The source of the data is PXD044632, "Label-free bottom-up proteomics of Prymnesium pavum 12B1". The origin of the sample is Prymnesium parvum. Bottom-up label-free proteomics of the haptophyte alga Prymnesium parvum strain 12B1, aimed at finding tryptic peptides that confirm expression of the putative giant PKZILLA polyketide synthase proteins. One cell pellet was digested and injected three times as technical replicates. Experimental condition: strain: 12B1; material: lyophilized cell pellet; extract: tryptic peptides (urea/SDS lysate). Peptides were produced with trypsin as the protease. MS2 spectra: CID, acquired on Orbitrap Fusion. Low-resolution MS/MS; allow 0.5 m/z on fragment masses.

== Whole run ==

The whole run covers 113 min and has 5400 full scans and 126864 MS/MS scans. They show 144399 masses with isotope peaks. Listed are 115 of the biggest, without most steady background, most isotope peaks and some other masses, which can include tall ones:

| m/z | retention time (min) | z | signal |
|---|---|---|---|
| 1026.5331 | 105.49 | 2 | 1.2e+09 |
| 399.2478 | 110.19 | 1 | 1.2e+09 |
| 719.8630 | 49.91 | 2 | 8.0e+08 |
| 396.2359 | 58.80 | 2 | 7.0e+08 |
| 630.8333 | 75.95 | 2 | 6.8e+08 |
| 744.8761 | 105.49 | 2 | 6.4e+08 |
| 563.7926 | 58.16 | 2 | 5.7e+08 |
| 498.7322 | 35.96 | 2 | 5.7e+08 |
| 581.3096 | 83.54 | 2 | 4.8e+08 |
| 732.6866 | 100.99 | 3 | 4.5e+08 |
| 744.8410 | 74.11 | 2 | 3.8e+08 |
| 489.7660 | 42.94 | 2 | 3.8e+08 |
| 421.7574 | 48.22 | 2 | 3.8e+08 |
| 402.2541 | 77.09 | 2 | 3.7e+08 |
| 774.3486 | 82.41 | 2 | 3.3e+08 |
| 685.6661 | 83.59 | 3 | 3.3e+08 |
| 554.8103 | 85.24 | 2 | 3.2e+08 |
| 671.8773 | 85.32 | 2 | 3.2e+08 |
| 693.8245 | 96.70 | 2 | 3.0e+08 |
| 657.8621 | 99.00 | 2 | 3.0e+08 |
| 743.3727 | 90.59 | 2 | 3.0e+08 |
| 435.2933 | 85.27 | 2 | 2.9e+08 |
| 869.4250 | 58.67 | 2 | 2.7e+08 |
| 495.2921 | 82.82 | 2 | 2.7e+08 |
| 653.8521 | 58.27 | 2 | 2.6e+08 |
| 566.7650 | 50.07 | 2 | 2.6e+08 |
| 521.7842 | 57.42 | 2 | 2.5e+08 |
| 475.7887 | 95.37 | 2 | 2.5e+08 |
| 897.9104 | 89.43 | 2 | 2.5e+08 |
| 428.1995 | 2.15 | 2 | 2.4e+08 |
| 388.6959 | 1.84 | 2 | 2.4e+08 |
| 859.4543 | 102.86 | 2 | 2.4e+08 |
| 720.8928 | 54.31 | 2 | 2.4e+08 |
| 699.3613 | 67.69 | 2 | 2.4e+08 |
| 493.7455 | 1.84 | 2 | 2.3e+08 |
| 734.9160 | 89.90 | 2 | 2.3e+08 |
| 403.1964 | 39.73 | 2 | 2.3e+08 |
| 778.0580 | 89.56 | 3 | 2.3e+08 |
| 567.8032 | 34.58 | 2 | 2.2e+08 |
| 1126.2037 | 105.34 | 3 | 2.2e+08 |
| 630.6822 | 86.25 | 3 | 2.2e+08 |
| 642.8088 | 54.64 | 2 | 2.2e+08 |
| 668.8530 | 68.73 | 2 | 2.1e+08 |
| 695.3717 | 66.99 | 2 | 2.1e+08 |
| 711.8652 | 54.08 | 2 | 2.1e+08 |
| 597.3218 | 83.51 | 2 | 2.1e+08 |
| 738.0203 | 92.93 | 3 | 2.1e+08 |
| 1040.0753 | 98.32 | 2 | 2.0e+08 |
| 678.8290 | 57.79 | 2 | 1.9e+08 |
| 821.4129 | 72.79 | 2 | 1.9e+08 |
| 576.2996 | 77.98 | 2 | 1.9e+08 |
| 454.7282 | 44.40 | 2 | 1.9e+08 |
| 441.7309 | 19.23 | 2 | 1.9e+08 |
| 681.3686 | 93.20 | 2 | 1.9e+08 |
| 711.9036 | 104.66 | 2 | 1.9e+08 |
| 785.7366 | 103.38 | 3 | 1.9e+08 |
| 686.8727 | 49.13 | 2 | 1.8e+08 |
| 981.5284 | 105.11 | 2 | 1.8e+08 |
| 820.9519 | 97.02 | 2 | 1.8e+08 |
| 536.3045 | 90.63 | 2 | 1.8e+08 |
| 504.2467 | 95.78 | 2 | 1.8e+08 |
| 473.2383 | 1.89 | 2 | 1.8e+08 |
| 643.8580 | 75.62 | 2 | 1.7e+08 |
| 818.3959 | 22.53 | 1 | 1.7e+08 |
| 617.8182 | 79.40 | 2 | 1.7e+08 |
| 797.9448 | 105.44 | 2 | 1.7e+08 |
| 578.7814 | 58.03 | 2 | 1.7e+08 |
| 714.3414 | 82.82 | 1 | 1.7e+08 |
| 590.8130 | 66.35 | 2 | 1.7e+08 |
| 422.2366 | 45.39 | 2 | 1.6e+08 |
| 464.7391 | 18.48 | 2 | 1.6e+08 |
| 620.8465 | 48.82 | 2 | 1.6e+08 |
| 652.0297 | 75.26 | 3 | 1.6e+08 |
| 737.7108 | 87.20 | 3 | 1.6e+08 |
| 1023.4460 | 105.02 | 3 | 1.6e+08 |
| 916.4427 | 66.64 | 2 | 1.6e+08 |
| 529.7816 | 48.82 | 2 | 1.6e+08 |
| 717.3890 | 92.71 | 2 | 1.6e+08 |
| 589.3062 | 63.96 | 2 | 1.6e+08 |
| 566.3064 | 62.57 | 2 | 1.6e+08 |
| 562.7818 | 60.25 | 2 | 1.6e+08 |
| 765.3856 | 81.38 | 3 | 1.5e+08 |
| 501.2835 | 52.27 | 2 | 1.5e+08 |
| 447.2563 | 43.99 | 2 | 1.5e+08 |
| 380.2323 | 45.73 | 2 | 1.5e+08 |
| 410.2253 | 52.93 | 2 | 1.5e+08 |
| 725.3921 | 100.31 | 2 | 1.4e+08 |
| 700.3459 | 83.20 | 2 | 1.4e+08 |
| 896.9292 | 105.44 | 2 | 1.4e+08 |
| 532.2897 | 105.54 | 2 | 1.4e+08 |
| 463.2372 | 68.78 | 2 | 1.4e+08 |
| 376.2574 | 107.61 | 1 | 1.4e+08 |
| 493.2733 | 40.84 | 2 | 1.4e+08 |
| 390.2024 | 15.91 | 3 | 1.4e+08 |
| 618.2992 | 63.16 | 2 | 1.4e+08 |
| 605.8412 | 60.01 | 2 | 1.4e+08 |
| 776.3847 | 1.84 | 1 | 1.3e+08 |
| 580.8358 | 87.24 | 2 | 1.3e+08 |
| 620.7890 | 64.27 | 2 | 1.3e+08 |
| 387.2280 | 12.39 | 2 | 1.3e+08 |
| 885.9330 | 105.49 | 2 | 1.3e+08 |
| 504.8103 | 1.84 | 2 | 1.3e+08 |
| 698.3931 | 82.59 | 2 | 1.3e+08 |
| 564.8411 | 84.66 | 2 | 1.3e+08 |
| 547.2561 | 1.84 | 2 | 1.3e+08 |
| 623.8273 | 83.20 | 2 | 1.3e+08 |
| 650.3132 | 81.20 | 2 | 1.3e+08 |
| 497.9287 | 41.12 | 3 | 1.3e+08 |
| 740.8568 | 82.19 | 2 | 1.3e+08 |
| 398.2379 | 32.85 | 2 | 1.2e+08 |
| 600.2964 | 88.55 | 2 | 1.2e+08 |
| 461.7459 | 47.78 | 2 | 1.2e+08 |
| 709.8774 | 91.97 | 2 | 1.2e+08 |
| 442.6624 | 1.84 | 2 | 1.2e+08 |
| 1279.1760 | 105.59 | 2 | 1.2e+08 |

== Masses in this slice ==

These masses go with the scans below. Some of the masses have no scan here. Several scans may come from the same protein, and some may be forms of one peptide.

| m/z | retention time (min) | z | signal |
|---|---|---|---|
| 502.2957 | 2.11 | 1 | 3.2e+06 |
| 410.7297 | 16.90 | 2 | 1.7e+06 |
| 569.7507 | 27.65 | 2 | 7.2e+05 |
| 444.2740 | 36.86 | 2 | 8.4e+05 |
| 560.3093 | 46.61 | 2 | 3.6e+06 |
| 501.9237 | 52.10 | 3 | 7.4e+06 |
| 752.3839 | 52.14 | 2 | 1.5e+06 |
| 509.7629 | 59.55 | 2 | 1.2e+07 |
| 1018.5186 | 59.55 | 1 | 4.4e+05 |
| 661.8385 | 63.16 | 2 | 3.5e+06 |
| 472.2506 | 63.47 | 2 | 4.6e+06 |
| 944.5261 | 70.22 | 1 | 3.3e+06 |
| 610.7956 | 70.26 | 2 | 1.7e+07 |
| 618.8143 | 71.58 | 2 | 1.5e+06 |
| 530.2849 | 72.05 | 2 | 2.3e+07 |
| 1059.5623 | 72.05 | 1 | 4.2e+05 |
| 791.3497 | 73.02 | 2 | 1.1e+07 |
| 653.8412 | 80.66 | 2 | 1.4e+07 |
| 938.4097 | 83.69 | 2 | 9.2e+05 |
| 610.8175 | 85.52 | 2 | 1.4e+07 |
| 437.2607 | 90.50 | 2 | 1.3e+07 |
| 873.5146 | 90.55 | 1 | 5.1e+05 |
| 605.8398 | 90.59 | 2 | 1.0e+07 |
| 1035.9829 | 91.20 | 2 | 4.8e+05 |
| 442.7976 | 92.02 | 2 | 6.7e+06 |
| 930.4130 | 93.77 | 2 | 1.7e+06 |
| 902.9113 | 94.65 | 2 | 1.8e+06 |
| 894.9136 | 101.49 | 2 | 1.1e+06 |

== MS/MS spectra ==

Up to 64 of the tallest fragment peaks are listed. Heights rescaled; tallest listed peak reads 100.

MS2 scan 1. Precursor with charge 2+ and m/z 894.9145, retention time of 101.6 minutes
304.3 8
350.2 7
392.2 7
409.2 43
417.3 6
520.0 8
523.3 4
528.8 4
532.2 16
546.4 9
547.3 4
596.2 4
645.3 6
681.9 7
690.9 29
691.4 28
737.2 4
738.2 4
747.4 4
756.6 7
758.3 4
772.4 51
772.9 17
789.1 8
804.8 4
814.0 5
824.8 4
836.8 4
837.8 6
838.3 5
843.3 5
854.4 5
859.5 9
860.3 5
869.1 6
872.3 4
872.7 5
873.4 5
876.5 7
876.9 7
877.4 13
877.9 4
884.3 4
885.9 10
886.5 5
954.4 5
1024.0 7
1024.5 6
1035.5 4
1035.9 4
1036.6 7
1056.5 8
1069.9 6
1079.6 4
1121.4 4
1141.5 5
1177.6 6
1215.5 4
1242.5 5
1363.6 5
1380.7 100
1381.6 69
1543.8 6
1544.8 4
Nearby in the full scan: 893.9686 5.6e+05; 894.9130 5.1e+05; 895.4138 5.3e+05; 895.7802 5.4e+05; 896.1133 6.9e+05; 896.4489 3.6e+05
Peptide candidates: {"NMYPTM[Oxidation]YNLLDIER": "firm"}
Source protein: Acetyl-CoA carboxylase (AB1Y20_014521, A0AB34IBJ9)
Fragment matches:
ion	m/z
y_2	304.3
b_3-NH3	392.2
b_3	409.2
y_3	417.3
y_4	532.2
y_5	645.3
y_11++	690.9
y_6	758.3
y_12++	772.4
y_7-H2O	854.4
parent-H2O++	885.9
y_8	1035.5
y_11-NH3	1363.6
y_11	1380.7
y_11 iso1	1381.6
y_12	1543.8
y_12 iso1	1544.8

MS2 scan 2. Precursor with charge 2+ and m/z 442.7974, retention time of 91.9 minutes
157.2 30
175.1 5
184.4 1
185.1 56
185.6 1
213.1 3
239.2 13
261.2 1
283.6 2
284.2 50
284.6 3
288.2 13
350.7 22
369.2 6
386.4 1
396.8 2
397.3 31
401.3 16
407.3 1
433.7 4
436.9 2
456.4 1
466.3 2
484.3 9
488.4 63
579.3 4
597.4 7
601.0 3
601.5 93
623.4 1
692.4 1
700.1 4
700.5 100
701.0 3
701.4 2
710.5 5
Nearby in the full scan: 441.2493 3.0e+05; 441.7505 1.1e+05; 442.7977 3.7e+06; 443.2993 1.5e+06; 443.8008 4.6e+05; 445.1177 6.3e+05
Peptide candidates: {"ALVISLLR": "firm"}
Source protein: Acetyl-CoA carboxylase (AB1Y20_014521, A0AB34IBJ9)
Fragment matches:
ion	m/z
a_2	157.2
y_1	175.1
b_2	185.1
b_3	284.2
y_2	288.2
y_6++	350.7
a_4	369.2
b_4	397.3
y_3	401.3
b_5-H2O	466.3
b_5	484.3
y_4	488.4
b_6-H2O	579.3
b_6	597.4
y_5	601.5
y_6	700.5
b_7	710.5

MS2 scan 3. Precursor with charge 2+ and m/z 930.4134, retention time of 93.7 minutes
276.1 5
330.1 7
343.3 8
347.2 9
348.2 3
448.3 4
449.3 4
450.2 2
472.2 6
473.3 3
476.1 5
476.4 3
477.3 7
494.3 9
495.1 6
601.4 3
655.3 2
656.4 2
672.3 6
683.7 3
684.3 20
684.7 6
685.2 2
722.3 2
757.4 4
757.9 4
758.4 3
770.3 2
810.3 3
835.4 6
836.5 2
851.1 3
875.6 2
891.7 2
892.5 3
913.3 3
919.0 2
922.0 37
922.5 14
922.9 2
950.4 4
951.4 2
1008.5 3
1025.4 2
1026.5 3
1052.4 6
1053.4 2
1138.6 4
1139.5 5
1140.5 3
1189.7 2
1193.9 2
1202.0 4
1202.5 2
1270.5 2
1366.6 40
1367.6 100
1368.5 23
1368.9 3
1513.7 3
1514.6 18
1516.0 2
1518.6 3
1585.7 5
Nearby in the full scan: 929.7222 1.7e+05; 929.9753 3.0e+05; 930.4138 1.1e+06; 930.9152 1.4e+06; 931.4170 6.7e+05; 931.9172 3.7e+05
Peptide candidates: {"QFAFPMSTDYAEEPAR": "firm"}
Source protein: Acetyl-CoA carboxylase (AB1Y20_014521, A0AB34IBJ9)
Fragment matches:
ion	m/z
b_2	276.1
b_3-NH3	330.1
y_3	343.3
b_3	347.2
y_4	472.2
b_4-NH3	477.3
b_4	494.3
y_5	601.4
y_6-NH3	655.3
y_6	672.3
b_6	722.3
y_13++	757.4
y_7	835.4
y_7 iso1	836.5
b_8-H2O	892.5
y_8	950.4
y_8 iso1	951.4
b_9-NH3	1008.5
b_9	1025.4
y_10	1138.6
y_12	1366.6
y_13	1513.7

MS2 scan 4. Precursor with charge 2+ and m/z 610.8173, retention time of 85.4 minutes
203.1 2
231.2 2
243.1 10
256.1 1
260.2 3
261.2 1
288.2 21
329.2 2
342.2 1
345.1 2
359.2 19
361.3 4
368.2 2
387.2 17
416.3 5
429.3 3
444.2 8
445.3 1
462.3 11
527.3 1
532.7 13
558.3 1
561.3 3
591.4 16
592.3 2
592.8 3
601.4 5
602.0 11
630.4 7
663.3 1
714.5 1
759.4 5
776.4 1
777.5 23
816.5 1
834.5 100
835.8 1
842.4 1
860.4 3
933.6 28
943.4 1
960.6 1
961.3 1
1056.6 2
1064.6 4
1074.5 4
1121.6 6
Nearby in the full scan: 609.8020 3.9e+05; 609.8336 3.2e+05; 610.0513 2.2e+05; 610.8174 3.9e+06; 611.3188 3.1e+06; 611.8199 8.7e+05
Peptide candidates: {"VGMVGWETTLK": "firm"}
Source protein: Acetyl-CoA carboxylase (AB1Y20_014521, A0AB34IBJ9)
Fragment matches:
ion	m/z
y_2-NH3	243.1
b_3	288.2
a_4	359.2
y_3	361.3
b_4	387.2
a_5	416.3
b_5	444.2
y_4	462.3
y_9++	532.7
y_10++	561.3
y_5	591.4
y_5 iso1	592.3
parent-H2O++	602.0
b_6	630.4
y_6	777.5
y_7-H2O	816.5
y_7	834.5
b_8	860.4
y_8	933.6
b_10-H2O	1056.6
y_9	1064.6
b_10	1074.5
y_10	1121.6

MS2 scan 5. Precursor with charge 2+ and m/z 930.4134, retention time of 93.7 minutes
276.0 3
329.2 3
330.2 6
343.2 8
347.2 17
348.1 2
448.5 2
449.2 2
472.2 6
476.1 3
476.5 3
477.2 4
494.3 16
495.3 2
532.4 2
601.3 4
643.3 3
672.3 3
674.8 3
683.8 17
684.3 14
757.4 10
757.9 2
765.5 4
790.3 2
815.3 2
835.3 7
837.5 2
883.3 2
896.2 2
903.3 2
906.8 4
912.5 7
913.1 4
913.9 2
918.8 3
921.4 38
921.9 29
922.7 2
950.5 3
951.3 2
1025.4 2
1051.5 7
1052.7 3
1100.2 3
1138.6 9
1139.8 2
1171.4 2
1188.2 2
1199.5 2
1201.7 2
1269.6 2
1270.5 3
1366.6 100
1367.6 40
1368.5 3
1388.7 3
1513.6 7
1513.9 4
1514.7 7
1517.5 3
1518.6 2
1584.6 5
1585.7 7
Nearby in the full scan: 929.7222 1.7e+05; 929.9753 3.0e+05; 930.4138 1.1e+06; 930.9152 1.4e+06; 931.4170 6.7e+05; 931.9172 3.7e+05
Same precursor as scan 3 and at about the same time. Shared peaks include that scan's y_4, y_5, y_6, y_7, y_8, y_10, y_12 and y_13++.
Peptide candidates: {"QFAFPMSTDYAEEPAR": "firm"}
Source protein: Acetyl-CoA carboxylase (AB1Y20_014521, A0AB34IBJ9)
Fragment matches:
ion	m/z
b_2	276.0
b_3-H2O	329.2
b_3-NH3	330.2
y_3	343.2
b_3	347.2
y_4	472.2
b_4-NH3	477.2
b_4	494.3
b_4 iso1	495.3
y_5	601.3
y_6	672.3
y_12++	683.8
y_13++	757.4
y_7	835.3
parent-H2O++	921.4
y_8	950.5
b_9	1025.4
y_9	1051.5
y_10	1138.6
b_10-NH3	1171.4
y_11	1269.6
y_12	1366.6
y_12 iso1	1367.6
b_12	1388.7
b_13	1517.5
b_13 iso1	1518.6
y_14	1584.6

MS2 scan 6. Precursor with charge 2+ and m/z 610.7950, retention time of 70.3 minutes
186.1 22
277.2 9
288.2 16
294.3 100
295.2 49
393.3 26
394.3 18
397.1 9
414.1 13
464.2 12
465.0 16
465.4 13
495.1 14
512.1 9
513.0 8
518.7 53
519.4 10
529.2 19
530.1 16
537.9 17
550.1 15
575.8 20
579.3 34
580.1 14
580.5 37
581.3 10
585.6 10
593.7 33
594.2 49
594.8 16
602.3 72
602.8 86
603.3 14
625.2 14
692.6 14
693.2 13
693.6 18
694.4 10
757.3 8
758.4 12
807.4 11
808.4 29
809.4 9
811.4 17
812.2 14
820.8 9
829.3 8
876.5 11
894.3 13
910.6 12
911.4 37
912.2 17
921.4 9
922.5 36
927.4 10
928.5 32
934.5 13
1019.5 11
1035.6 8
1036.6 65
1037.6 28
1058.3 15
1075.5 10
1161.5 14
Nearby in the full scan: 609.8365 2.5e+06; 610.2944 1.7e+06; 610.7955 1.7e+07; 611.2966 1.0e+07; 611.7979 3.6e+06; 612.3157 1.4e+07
Peptide candidates: {"ANNNDLDAVFK": "firm"}
Source protein: Acetyl-CoA carboxylase (AB1Y20_014521, A0AB34IBJ9)
Fragment matches:
ion	m/z
b_2	186.1
y_2-NH3	277.2
y_2	294.3
y_3	393.3
b_4-NH3	397.1
b_4	414.1
y_4	464.2
b_5-NH3	512.1
y_9++	518.7
b_5	529.2
y_5	579.3
parent-H2O++	602.3
b_7	757.3
y_7	807.4
b_8-NH3	811.4
y_8	921.4
b_9	927.4
y_9	1035.6

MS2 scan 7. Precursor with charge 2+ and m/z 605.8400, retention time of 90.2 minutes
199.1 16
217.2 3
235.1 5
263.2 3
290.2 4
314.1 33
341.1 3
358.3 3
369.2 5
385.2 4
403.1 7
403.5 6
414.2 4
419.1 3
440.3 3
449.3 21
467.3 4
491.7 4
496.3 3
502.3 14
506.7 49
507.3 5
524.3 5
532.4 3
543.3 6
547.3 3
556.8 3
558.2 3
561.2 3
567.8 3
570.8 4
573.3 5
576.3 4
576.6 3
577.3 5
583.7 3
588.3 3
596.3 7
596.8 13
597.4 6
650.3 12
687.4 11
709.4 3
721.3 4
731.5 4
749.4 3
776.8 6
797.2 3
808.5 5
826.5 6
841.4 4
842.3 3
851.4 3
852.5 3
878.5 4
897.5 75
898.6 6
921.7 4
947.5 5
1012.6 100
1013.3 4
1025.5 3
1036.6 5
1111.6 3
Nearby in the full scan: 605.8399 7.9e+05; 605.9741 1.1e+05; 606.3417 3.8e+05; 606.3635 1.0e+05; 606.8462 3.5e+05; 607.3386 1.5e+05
Peptide candidates: {"VVDPINAVLDR": "firm"}
Source protein: Acetyl-CoA carboxylase (AB1Y20_014521, A0AB34IBJ9)
Fragment matches:
ion	m/z
b_2	199.1
y_2	290.2
b_3	314.1
y_8++	449.3
a_5	496.3
y_4	502.3
y_9++	506.7
b_5	524.3
y_5	573.3
parent-H2O++	596.8
y_6	687.4
b_7	709.4
b_8	808.5
y_8	897.5
y_8 iso1	898.6
b_9	921.7
y_9	1012.6
b_10	1036.6
y_10	1111.6

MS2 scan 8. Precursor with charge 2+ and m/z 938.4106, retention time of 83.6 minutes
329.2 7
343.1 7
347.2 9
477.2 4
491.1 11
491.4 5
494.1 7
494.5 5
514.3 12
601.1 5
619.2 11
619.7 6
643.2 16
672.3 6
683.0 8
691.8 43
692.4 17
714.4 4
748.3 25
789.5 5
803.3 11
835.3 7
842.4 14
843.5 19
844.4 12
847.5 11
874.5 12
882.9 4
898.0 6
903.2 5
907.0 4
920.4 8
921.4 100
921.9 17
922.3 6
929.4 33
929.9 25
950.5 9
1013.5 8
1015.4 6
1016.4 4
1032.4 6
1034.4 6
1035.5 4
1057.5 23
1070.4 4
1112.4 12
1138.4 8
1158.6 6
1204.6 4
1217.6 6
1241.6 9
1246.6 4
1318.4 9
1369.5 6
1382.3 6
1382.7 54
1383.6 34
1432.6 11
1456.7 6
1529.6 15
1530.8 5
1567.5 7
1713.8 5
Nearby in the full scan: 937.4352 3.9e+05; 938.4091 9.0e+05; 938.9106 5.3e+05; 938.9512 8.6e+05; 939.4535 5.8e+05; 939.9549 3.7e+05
Against scan 3, this peptide measures about 15.99 Da heavier. Recurring here: scan 3's b_3, b_4, y_3, y_6, y_7, y_8 and y_10. Shifted by that mass: that scan's y_12 to 1382.7, y_13 to 1529.6.
Peptide candidates: {"QFAFPM[Oxidation]STDYAEEPAR": "firm"}
Source protein: Acetyl-CoA carboxylase (AB1Y20_014521, A0AB34IBJ9)
Fragment matches:
ion	m/z
b_3-H2O	329.2
y_3	343.1
b_3	347.2
b_4-NH3	477.2
b_4	494.1
y_11++	643.2
y_6	672.3
y_12++	691.8
y_7	835.3
y_15++	874.5
parent-H2O++	929.4
y_8	950.5
a_9	1013.5
y_9-NH3	1034.4
y_9-NH3 iso1	1035.5
y_10	1138.4
b_10	1204.6
y_12	1382.7
y_12 iso1	1383.6
y_13	1529.6
y_13 iso1	1530.8

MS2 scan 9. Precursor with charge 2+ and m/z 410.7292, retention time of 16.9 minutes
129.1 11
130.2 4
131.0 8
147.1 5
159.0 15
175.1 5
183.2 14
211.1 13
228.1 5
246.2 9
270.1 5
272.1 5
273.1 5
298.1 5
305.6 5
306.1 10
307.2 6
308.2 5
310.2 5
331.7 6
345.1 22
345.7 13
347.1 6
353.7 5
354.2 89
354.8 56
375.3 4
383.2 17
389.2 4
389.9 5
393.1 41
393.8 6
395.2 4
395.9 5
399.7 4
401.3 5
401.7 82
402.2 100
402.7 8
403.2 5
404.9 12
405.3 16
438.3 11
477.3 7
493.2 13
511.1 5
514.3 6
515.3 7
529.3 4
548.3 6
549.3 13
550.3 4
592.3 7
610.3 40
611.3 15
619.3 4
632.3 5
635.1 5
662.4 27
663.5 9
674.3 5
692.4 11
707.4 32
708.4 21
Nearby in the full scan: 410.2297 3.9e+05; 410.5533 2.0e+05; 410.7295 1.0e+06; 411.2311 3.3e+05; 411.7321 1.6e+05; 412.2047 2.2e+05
Peptide candidates: {"LPGDKYK": "fair"}
Source protein: Acetyl-CoA carboxylase (AB1Y20_014521, A0AB34IBJ9), if the peptide is right
Fragment matches:
ion	m/z
y_1-H2O	129.1
y_1	147.1
a_2	183.2
b_2	211.1
y_5++	306.1
y_2	310.2
y_6++	354.2
b_4	383.2
parent-H2O++	402.2
y_3	438.3
y_5-H2O	592.3
y_5	610.3
y_5 iso1	611.3
b_6	674.3
y_6	707.4

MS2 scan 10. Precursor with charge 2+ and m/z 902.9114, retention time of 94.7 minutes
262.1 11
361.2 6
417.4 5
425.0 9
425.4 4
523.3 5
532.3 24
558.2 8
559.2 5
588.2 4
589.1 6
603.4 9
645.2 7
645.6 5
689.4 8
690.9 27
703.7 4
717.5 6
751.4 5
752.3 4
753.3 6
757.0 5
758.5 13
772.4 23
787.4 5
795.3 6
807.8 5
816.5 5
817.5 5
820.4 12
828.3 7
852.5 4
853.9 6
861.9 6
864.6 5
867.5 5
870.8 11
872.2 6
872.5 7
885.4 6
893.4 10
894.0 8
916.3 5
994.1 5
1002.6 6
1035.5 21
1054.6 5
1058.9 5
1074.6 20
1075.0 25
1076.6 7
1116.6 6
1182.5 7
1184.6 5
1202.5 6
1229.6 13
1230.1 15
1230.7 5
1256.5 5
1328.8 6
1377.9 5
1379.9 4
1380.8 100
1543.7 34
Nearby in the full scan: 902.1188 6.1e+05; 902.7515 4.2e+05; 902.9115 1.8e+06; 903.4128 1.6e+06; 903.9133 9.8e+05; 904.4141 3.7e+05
Compared with scan 1, this peptide measures about 15.99 Da heavier. The peaks in common include scan 1's y_4, y_5, y_6, y_8, y_11, y_11++, y_12 and y_12++. Shifted by that mass: that scan's b_3 to 425.0.
Peptide candidates: {"NM[Oxidation]YPTM[Oxidation]YNLLDIER": "firm"}
Source protein: Acetyl-CoA carboxylase (AB1Y20_014521, A0AB34IBJ9)
Fragment matches:
ion	m/z
b_2	262.1
y_3	417.4
b_3	425.0
y_4	532.3
y_5	645.2
y_11++	690.9
b_6-NH3	753.3
y_6	758.5
y_12++	772.4
y_7	872.5
parent-H2O++	894.0
b_7-NH3	916.3
y_8	1035.5
y_9	1182.5
b_10-NH3	1256.5
y_11	1380.8
y_12	1543.7

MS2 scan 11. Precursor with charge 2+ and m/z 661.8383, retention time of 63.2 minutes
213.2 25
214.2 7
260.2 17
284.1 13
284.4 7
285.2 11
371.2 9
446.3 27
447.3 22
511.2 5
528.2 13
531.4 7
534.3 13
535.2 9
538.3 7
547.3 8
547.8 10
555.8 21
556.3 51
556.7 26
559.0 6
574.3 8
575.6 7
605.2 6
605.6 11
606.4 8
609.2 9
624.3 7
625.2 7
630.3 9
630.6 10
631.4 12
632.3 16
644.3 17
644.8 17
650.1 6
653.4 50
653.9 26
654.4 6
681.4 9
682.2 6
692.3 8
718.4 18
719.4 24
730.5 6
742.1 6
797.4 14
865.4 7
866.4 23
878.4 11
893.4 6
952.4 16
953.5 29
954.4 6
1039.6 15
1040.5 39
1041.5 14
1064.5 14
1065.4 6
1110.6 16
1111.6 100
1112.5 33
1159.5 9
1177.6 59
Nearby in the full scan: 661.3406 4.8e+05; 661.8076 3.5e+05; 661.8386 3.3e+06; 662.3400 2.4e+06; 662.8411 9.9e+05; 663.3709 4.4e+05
Peptide candidates: {"LVASSM[Oxidation]SGQWLK": "firm"}
Source protein: Acetyl-CoA carboxylase (AB1Y20_014521, A0AB34IBJ9)
Fragment matches:
ion	m/z
b_2	213.2
y_2	260.2
b_3	284.1
b_4	371.2
y_3	446.3
y_10++	555.8
y_4	574.3
y_11++	605.6
y_5	631.4
b_7	692.3
y_6	718.4
y_7	865.4
y_8	952.4
y_9	1039.6
y_10	1110.6
b_11-NH3	1159.5

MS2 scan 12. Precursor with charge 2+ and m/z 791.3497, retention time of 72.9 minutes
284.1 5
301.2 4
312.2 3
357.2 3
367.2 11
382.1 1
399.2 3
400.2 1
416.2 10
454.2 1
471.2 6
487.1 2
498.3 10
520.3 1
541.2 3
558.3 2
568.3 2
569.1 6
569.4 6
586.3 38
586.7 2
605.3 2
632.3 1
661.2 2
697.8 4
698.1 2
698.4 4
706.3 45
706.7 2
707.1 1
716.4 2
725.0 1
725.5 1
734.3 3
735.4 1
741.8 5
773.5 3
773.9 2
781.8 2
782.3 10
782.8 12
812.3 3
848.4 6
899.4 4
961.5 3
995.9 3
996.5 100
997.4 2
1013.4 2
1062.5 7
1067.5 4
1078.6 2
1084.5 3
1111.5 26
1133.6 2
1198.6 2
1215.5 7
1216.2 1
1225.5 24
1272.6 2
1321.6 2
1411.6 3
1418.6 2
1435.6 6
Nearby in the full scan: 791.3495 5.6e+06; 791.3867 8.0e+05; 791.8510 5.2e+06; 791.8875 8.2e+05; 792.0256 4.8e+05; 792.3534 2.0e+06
Peptide candidates: {"VAWNDPSNEAMGYK": "firm"}
Source protein: Acetyl-CoA carboxylase (AB1Y20_014521, A0AB34IBJ9)
Fragment matches:
ion	m/z
b_3	357.2
y_3	367.2
b_4-NH3	454.2
b_4	471.2
y_4	498.3
b_5-H2O	568.3
b_5	586.3
y_6	698.4
y_12++	706.3
y_13++	741.8
parent-H2O++	782.3
y_7	812.3
y_8	899.4
y_9	996.5
y_9 iso1	997.4
b_9	1013.4
b_10-NH3	1067.5
b_10	1084.5
y_10	1111.5
b_11-NH3	1198.6
b_11	1215.5
y_11	1225.5
b_12	1272.6
y_12	1411.6
b_13-NH3	1418.6
b_13	1435.6

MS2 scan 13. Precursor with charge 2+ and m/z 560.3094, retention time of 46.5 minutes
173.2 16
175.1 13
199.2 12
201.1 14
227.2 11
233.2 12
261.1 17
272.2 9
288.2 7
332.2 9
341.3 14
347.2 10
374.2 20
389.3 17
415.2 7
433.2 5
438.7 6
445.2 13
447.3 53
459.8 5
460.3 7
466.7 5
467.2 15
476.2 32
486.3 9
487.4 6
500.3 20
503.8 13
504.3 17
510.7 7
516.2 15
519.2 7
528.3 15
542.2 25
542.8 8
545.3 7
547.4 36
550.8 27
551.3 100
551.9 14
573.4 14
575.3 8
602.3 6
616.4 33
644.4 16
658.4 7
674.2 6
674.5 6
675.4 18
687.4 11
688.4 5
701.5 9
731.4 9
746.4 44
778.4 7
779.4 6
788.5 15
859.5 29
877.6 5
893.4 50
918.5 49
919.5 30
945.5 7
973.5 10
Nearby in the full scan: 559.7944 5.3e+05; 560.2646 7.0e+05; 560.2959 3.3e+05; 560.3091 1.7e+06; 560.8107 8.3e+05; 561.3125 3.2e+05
Peptide candidates: {"LLM[Oxidation]AQASTLR": "firm"}
Source protein: Acetyl-CoA carboxylase (AB1Y20_014521, A0AB34IBJ9)
Fragment matches:
ion	m/z
y_1	175.1
a_2	199.2
b_2	227.2
y_2	288.2
b_3	374.2
y_3	389.3
b_4	445.2
y_8++	447.3
y_4	476.2
y_9++	503.8
a_5	545.3
y_5	547.4
parent-H2O++	551.3
b_5	573.4
b_6	644.4
y_6-NH3	658.4
y_6	675.4
b_7	731.4
y_7	746.4
y_8	893.4
b_9	945.5

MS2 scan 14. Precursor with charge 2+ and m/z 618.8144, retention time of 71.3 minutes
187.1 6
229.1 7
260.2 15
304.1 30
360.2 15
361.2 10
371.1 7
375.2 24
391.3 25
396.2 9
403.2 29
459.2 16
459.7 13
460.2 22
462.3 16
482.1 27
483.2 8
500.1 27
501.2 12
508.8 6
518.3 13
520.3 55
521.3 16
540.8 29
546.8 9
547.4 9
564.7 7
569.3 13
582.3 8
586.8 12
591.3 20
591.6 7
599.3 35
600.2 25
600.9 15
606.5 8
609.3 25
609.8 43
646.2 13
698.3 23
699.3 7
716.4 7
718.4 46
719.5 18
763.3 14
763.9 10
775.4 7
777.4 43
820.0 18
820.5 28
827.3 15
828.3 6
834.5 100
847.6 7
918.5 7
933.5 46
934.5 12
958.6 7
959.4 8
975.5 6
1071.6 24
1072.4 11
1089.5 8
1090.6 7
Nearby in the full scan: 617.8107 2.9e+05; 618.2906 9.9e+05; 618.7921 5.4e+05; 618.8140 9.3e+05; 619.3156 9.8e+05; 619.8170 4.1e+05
Against scan 4, this peptide measures about 15.99 Da heavier. Recurring here: scan 4's y_3, y_4, y_5, y_6, y_7 and y_8. Shifted by that mass, divided by the ion's charge: scan 4's b_3 to 304.1, b_4 to 403.2, b_5 to 460.2, b_6 to 646.2, y_9++ to 540.8.
Peptide candidates: {"VGM[Oxidation]VGWETTLK": "firm"}
Source protein: Acetyl-CoA carboxylase (AB1Y20_014521, A0AB34IBJ9)
Fragment matches:
ion	m/z
y_2	260.2
b_3	304.1
y_3	361.2
a_4	375.2
b_4	403.2
b_5	460.2
y_4	462.3
y_9++	540.8
y_10++	569.3
y_5	591.3
parent-H2O++	609.8
b_6	646.2
b_7	775.4
y_6	777.4
y_7	834.5
y_8	933.5
y_8 iso1	934.5
b_9-H2O	959.4

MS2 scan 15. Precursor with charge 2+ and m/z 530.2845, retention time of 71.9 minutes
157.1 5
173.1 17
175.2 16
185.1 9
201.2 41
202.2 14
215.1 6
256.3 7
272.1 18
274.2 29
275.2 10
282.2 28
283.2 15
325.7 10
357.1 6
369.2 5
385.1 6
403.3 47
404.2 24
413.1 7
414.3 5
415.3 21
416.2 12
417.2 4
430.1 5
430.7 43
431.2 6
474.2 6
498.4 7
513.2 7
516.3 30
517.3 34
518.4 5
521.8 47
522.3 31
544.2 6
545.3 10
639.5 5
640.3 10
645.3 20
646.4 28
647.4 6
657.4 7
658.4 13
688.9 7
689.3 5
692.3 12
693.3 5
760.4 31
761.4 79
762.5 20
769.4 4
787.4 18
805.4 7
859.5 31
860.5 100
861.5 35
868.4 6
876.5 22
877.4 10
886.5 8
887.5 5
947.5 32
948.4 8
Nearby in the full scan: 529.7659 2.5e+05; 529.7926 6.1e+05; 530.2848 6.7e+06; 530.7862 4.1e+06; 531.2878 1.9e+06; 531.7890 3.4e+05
Peptide candidates: {"LSVDEIEVR": "firm"}
Source protein: Acetyl-CoA carboxylase (AB1Y20_014521, A0AB34IBJ9)
Fragment matches:
ion	m/z
y_1-H2O	157.1
a_2	173.1
y_1	175.2
b_2	201.2
y_2-H2O	256.3
a_3	272.1
y_2	274.2
b_3-H2O	282.2
y_3	403.3
b_4	415.3
y_7++	430.7
y_4-H2O	498.4
y_4	516.3
b_5	544.2
b_6-H2O	639.5
y_5	645.3
b_6	657.4
y_6	760.4
y_7	859.5

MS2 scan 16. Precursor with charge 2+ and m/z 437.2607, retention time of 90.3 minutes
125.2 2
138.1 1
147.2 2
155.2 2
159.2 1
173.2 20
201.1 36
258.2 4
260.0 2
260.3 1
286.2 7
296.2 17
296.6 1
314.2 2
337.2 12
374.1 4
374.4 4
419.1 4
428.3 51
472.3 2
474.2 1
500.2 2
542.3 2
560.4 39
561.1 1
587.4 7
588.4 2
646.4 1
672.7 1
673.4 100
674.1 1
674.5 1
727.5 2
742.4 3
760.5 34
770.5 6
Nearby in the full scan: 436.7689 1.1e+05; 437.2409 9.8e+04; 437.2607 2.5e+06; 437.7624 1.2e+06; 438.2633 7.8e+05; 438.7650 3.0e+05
Peptide candidates: {"LSLWNLK": "firm"}
Source protein: Acetyl-CoA carboxylase (AB1Y20_014521, A0AB34IBJ9)
Fragment matches:
ion	m/z
y_1	147.2
a_2	173.2
b_2	201.1
a_3	286.2
b_3-H2O	296.2
b_3	314.2
y_5++	337.2
y_3	374.4
parent-H2O++	428.3
b_4	500.2
y_4	560.4
y_5	673.4
b_6	727.5
y_6-H2O	742.4
y_6	760.5

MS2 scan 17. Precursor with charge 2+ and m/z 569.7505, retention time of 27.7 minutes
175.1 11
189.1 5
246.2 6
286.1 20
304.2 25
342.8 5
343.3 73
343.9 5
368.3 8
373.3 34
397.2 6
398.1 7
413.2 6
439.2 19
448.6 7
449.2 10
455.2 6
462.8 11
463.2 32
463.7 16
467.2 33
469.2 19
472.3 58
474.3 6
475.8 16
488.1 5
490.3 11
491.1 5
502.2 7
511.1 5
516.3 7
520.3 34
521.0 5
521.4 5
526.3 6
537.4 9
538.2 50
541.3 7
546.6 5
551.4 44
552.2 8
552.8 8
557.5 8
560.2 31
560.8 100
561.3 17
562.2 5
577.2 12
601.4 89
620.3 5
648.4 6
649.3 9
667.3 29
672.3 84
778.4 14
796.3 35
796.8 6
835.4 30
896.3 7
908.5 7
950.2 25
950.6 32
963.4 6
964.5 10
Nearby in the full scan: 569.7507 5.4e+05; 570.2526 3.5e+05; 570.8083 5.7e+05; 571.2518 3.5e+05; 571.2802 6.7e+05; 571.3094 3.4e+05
Against scan 3, the neutral mass is about 721.33 Da lighter. The peaks in common include that scan's y_3, y_4, y_5, y_6, y_7 and y_8. Moved by the same mass: that scan's b_9 to 304.2 (b_3 here).
Peptide candidates: {"STDYAEEPAR": "firm"}
Source protein: Acetyl-CoA carboxylase (AB1Y20_014521, A0AB34IBJ9)
Fragment matches:
ion	m/z
y_1	175.1
b_2	189.1
y_2	246.2
b_3-H2O	286.1
b_3	304.2
y_3	343.3
a_4	439.2
b_4-H2O	449.2
y_4-NH3	455.2
b_4	467.2
y_4	472.3
y_8++	475.8
y_9++	526.3
b_5	538.2
parent-H2O++	560.8
y_5	601.4
b_6-H2O	649.3
b_6	667.3
y_6	672.3
b_7-H2O	778.4
b_7	796.3
y_7	835.4
y_8	950.6
b_9	964.5

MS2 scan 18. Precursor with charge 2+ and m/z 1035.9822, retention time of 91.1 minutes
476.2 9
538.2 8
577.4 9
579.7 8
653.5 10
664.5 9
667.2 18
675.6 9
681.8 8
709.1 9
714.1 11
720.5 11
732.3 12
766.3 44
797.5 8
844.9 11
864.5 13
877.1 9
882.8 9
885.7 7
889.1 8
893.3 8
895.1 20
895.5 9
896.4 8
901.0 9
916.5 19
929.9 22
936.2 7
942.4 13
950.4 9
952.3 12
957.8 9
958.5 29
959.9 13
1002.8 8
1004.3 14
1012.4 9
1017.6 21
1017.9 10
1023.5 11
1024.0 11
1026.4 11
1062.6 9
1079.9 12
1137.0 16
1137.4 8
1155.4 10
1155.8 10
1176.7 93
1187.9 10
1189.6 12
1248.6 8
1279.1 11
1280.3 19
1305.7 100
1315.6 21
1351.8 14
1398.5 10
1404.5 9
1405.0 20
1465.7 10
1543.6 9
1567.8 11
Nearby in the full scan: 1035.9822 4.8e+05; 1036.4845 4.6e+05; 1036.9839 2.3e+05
Peptide candidates: {"DDIC[Carbamidomethyl]YVEPYPVSSTLANK": "good"}
Source protein: Acetyl-CoA carboxylase (AB1Y20_014521, A0AB34IBJ9)
Fragment matches:
ion	m/z
a_4	476.2
y_11-H2O++	579.7
y_12++	653.5
b_5	667.2
y_7	720.5
b_6	766.3
y_15++	864.5
b_7	895.1
y_9	916.5
y_10-NH3	1062.6
b_9-H2O	1137.4
b_9	1155.4
y_11	1176.7
y_12	1305.7
y_14	1567.8

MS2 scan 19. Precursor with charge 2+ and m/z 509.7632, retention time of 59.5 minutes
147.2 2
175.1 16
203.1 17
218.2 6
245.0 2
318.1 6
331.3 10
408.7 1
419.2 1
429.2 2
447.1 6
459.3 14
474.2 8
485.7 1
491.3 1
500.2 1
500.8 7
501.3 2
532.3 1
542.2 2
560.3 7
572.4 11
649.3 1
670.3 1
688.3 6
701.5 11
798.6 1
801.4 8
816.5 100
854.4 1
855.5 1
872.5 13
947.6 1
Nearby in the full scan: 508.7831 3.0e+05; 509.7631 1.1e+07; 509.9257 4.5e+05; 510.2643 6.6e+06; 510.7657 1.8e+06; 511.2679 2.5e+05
Peptide candidates: {"AMDELQLAK": "firm"}
Source protein: Acetyl-CoA carboxylase (AB1Y20_014521, A0AB34IBJ9)
Fragment matches:
ion	m/z
y_1	147.2
a_2	175.1
b_2	203.1
y_2	218.2
b_3	318.1
y_3	331.3
b_4-H2O	429.2
b_4	447.1
y_4	459.3
y_8++	474.2
parent-H2O++	500.8
b_5-H2O	542.2
b_5	560.3
y_5	572.4
b_6-H2O	670.3
b_6	688.3
y_6	701.5
b_7	801.4
y_7	816.5
b_8-H2O	854.4
b_8	872.5

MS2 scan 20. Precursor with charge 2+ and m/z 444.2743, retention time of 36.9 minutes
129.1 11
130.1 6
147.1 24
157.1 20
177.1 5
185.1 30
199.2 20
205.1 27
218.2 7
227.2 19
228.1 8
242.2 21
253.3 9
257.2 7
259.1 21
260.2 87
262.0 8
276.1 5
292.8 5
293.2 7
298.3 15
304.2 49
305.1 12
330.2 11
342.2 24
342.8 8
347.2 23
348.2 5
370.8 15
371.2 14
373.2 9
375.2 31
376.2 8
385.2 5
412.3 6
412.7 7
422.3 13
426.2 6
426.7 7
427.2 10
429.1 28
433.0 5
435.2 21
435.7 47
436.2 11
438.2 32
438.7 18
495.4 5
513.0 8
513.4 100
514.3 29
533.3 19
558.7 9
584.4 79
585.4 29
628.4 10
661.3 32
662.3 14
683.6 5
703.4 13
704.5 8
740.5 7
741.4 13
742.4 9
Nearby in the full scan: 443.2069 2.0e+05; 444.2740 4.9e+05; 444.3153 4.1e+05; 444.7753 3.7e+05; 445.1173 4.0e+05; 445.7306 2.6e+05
Peptide candidates: {"FGVAPLRK": "firm"}
Source protein: Acetyl-CoA carboxylase (AB1Y20_014521, A0AB34IBJ9)
Fragment matches:
ion	m/z
y_1-H2O	129.1
y_1	147.1
a_2	177.1
b_2	205.1
y_4++	257.2
a_3	276.1
y_5++	292.8
b_3	304.2
y_6++	342.2
a_4	347.2
y_7++	370.8
b_4	375.2
b_4 iso1	376.2
parent-H2O++	435.7
y_4-H2O	495.4
y_4	513.4
y_4 iso1	514.3
y_5	584.4
y_6	683.6
y_7	740.5
b_7	741.4

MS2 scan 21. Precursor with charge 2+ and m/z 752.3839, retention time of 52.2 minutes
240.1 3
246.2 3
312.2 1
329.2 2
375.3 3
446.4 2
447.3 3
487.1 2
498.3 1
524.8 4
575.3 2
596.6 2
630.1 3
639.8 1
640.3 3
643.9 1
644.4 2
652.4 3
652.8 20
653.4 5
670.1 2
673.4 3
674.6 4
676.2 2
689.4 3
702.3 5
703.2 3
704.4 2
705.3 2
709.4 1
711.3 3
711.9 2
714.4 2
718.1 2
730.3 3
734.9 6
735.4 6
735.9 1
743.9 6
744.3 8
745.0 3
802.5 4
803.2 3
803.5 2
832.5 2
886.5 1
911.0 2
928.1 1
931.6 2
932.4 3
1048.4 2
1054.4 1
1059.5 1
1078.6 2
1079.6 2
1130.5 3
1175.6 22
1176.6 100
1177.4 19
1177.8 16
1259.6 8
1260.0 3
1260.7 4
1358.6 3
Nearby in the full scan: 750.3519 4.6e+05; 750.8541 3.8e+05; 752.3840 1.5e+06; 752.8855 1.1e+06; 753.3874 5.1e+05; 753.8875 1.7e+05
Peptide candidates: {"AEKPFEEQVAEVK": "good"}
Source protein: Acetyl-CoA carboxylase (AB1Y20_014521, A0AB34IBJ9)
Fragment matches:
ion	m/z
y_2	246.2
b_3	329.2
y_3	375.3
y_4	446.4
y_11++	652.8
y_6	673.4
b_6	702.3
b_6 iso1	703.2
y_7	802.5
y_10	1175.6

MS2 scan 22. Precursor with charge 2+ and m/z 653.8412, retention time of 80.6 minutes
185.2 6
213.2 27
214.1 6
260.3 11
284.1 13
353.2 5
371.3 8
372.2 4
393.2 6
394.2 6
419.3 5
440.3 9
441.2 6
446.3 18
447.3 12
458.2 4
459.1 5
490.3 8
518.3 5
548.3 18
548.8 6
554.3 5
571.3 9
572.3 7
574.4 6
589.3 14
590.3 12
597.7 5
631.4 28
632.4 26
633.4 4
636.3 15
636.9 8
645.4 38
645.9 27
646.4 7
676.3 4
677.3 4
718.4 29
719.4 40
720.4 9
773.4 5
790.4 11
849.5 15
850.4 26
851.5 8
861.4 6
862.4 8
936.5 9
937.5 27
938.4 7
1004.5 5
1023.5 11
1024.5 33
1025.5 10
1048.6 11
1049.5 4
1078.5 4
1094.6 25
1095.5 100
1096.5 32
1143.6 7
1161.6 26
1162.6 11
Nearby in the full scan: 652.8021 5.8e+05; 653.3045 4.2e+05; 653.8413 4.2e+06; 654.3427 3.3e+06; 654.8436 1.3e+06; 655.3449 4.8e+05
Against scan 11, the neutral mass is about 15.99 Da lighter. Shared peaks include scan 11's b_2, b_3, b_4, y_2, y_3, y_4, y_5 and y_6. Shifted by that mass: scan 11's b_7 to 676.3, y_7 to 849.5, y_8 to 936.5, y_9 to 1023.5, y_10 to 1094.6.
Peptide candidates: {"LVASSMSGQWLK": "firm"}
Source protein: Acetyl-CoA carboxylase (AB1Y20_014521, A0AB34IBJ9)
Fragment matches:
ion	m/z
a_2	185.2
b_2	213.2
y_2	260.3
b_3	284.1
b_4-H2O	353.2
b_4	371.3
b_5-H2O	440.3
y_3	446.3
b_5	458.2
y_10++	548.3
b_6-H2O	571.3
y_4	574.4
b_6	589.3
y_5	631.4
b_7	676.3
y_6	718.4
y_7	849.5
b_9	861.4
y_8	936.5
y_9	1023.5
y_10	1094.6
b_11-NH3	1143.6

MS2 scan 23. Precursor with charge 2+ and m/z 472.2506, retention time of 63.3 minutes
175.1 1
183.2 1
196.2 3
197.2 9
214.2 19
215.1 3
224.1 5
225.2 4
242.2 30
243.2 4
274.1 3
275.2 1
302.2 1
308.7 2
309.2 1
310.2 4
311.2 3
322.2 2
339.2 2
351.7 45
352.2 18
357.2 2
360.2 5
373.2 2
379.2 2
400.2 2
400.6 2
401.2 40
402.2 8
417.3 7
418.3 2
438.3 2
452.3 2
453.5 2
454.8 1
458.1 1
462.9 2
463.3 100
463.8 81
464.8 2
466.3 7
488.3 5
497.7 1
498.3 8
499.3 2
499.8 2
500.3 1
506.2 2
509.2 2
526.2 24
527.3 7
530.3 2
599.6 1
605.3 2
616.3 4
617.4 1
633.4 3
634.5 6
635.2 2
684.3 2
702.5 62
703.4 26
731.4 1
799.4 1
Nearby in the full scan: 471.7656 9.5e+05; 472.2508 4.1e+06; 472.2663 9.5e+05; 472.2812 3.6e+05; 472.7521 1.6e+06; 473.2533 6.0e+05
Peptide candidates: {"QLPGFPER": "good"}
Source protein: Acetyl-CoA carboxylase (AB1Y20_014521, A0AB34IBJ9)
Fragment matches:
ion	m/z
a_2	214.2
b_2-H2O	224.1
b_2	242.2
y_6++	351.7
y_3	401.2
y_3 iso1	402.2
parent-H2O++	463.3
b_5-NH3	526.2
b_5-NH3 iso1	527.3
y_4-H2O	530.3
y_6	702.5
y_6 iso1	703.4

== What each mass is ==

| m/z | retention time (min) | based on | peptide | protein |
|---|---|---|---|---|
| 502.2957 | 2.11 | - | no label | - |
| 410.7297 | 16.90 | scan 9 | LPGDKYK (uncertain) | Acetyl-CoA carboxylase (A0AB34IBJ9), if the peptide is right |
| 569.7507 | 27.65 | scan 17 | STDYAEEPAR | Acetyl-CoA carboxylase (A0AB34IBJ9) |
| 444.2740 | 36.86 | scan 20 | FGVAPLRK | Acetyl-CoA carboxylase (A0AB34IBJ9) |
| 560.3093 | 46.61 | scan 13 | LLM[Oxidation]AQASTLR | Acetyl-CoA carboxylase (A0AB34IBJ9) |
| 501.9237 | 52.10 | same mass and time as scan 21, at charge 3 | AEKPFEEQVAEVK | Acetyl-CoA carboxylase (A0AB34IBJ9) |
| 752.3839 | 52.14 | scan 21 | AEKPFEEQVAEVK | Acetyl-CoA carboxylase (A0AB34IBJ9) |
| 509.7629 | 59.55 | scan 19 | AMDELQLAK | Acetyl-CoA carboxylase (A0AB34IBJ9) |
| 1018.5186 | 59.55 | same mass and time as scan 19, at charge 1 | AMDELQLAK | Acetyl-CoA carboxylase (A0AB34IBJ9) |
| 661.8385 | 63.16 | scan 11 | LVASSM[Oxidation]SGQWLK | Acetyl-CoA carboxylase (A0AB34IBJ9) |
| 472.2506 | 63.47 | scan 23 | QLPGFPER | Acetyl-CoA carboxylase (A0AB34IBJ9) |
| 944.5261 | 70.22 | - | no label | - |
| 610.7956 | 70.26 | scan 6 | ANNNDLDAVFK | Acetyl-CoA carboxylase (A0AB34IBJ9) |
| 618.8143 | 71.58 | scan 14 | VGM[Oxidation]VGWETTLK | Acetyl-CoA carboxylase (A0AB34IBJ9) |
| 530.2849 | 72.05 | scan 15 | LSVDEIEVR | Acetyl-CoA carboxylase (A0AB34IBJ9) |
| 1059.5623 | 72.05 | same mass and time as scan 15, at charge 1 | LSVDEIEVR | Acetyl-CoA carboxylase (A0AB34IBJ9) |
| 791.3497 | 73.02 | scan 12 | VAWNDPSNEAMGYK | Acetyl-CoA carboxylase (A0AB34IBJ9) |
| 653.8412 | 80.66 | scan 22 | LVASSMSGQWLK | Acetyl-CoA carboxylase (A0AB34IBJ9) |
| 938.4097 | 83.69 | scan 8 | QFAFPM[Oxidation]STDYAEEPAR | Acetyl-CoA carboxylase (A0AB34IBJ9) |
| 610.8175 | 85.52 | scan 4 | VGMVGWETTLK | Acetyl-CoA carboxylase (A0AB34IBJ9) |
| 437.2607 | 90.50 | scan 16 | LSLWNLK | Acetyl-CoA carboxylase (A0AB34IBJ9) |
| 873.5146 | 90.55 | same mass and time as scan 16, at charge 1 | LSLWNLK | Acetyl-CoA carboxylase (A0AB34IBJ9) |
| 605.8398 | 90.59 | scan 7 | VVDPINAVLDR | Acetyl-CoA carboxylase (A0AB34IBJ9) |
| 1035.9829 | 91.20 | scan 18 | DDIC[Carbamidomethyl]YVEPYPVSSTLANK | Acetyl-CoA carboxylase (A0AB34IBJ9) |
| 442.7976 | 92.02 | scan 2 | ALVISLLR | Acetyl-CoA carboxylase (A0AB34IBJ9) |
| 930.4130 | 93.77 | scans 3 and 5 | QFAFPMSTDYAEEPAR | Acetyl-CoA carboxylase (A0AB34IBJ9) |
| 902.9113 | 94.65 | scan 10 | NM[Oxidation]YPTM[Oxidation]YNLLDIER | Acetyl-CoA carboxylase (A0AB34IBJ9) |
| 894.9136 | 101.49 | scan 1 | NMYPTM[Oxidation]YNLLDIER | Acetyl-CoA carboxylase (A0AB34IBJ9) |

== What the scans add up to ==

- Scans 1, 2, 3, 4, 5, 6, 7, 8, 10, 11, 12, 13, 14, 15, 16, 17, 18, 19, 20, 21, 22 and 23: 17 peptides of Acetyl-CoA carboxylase (AB1Y20_014521, A0AB34IBJ9). These scans cover residues 927-937, 980-990, 1003-1026, 1060-1072, 1214-1223, 1243-1258, 1260-1280, 1330-1338, 1388-1396, 1411-1422, 1446-1463, 1532-1542 and 1611-1624 of its 2184 residues. Scan 9 may belong here too.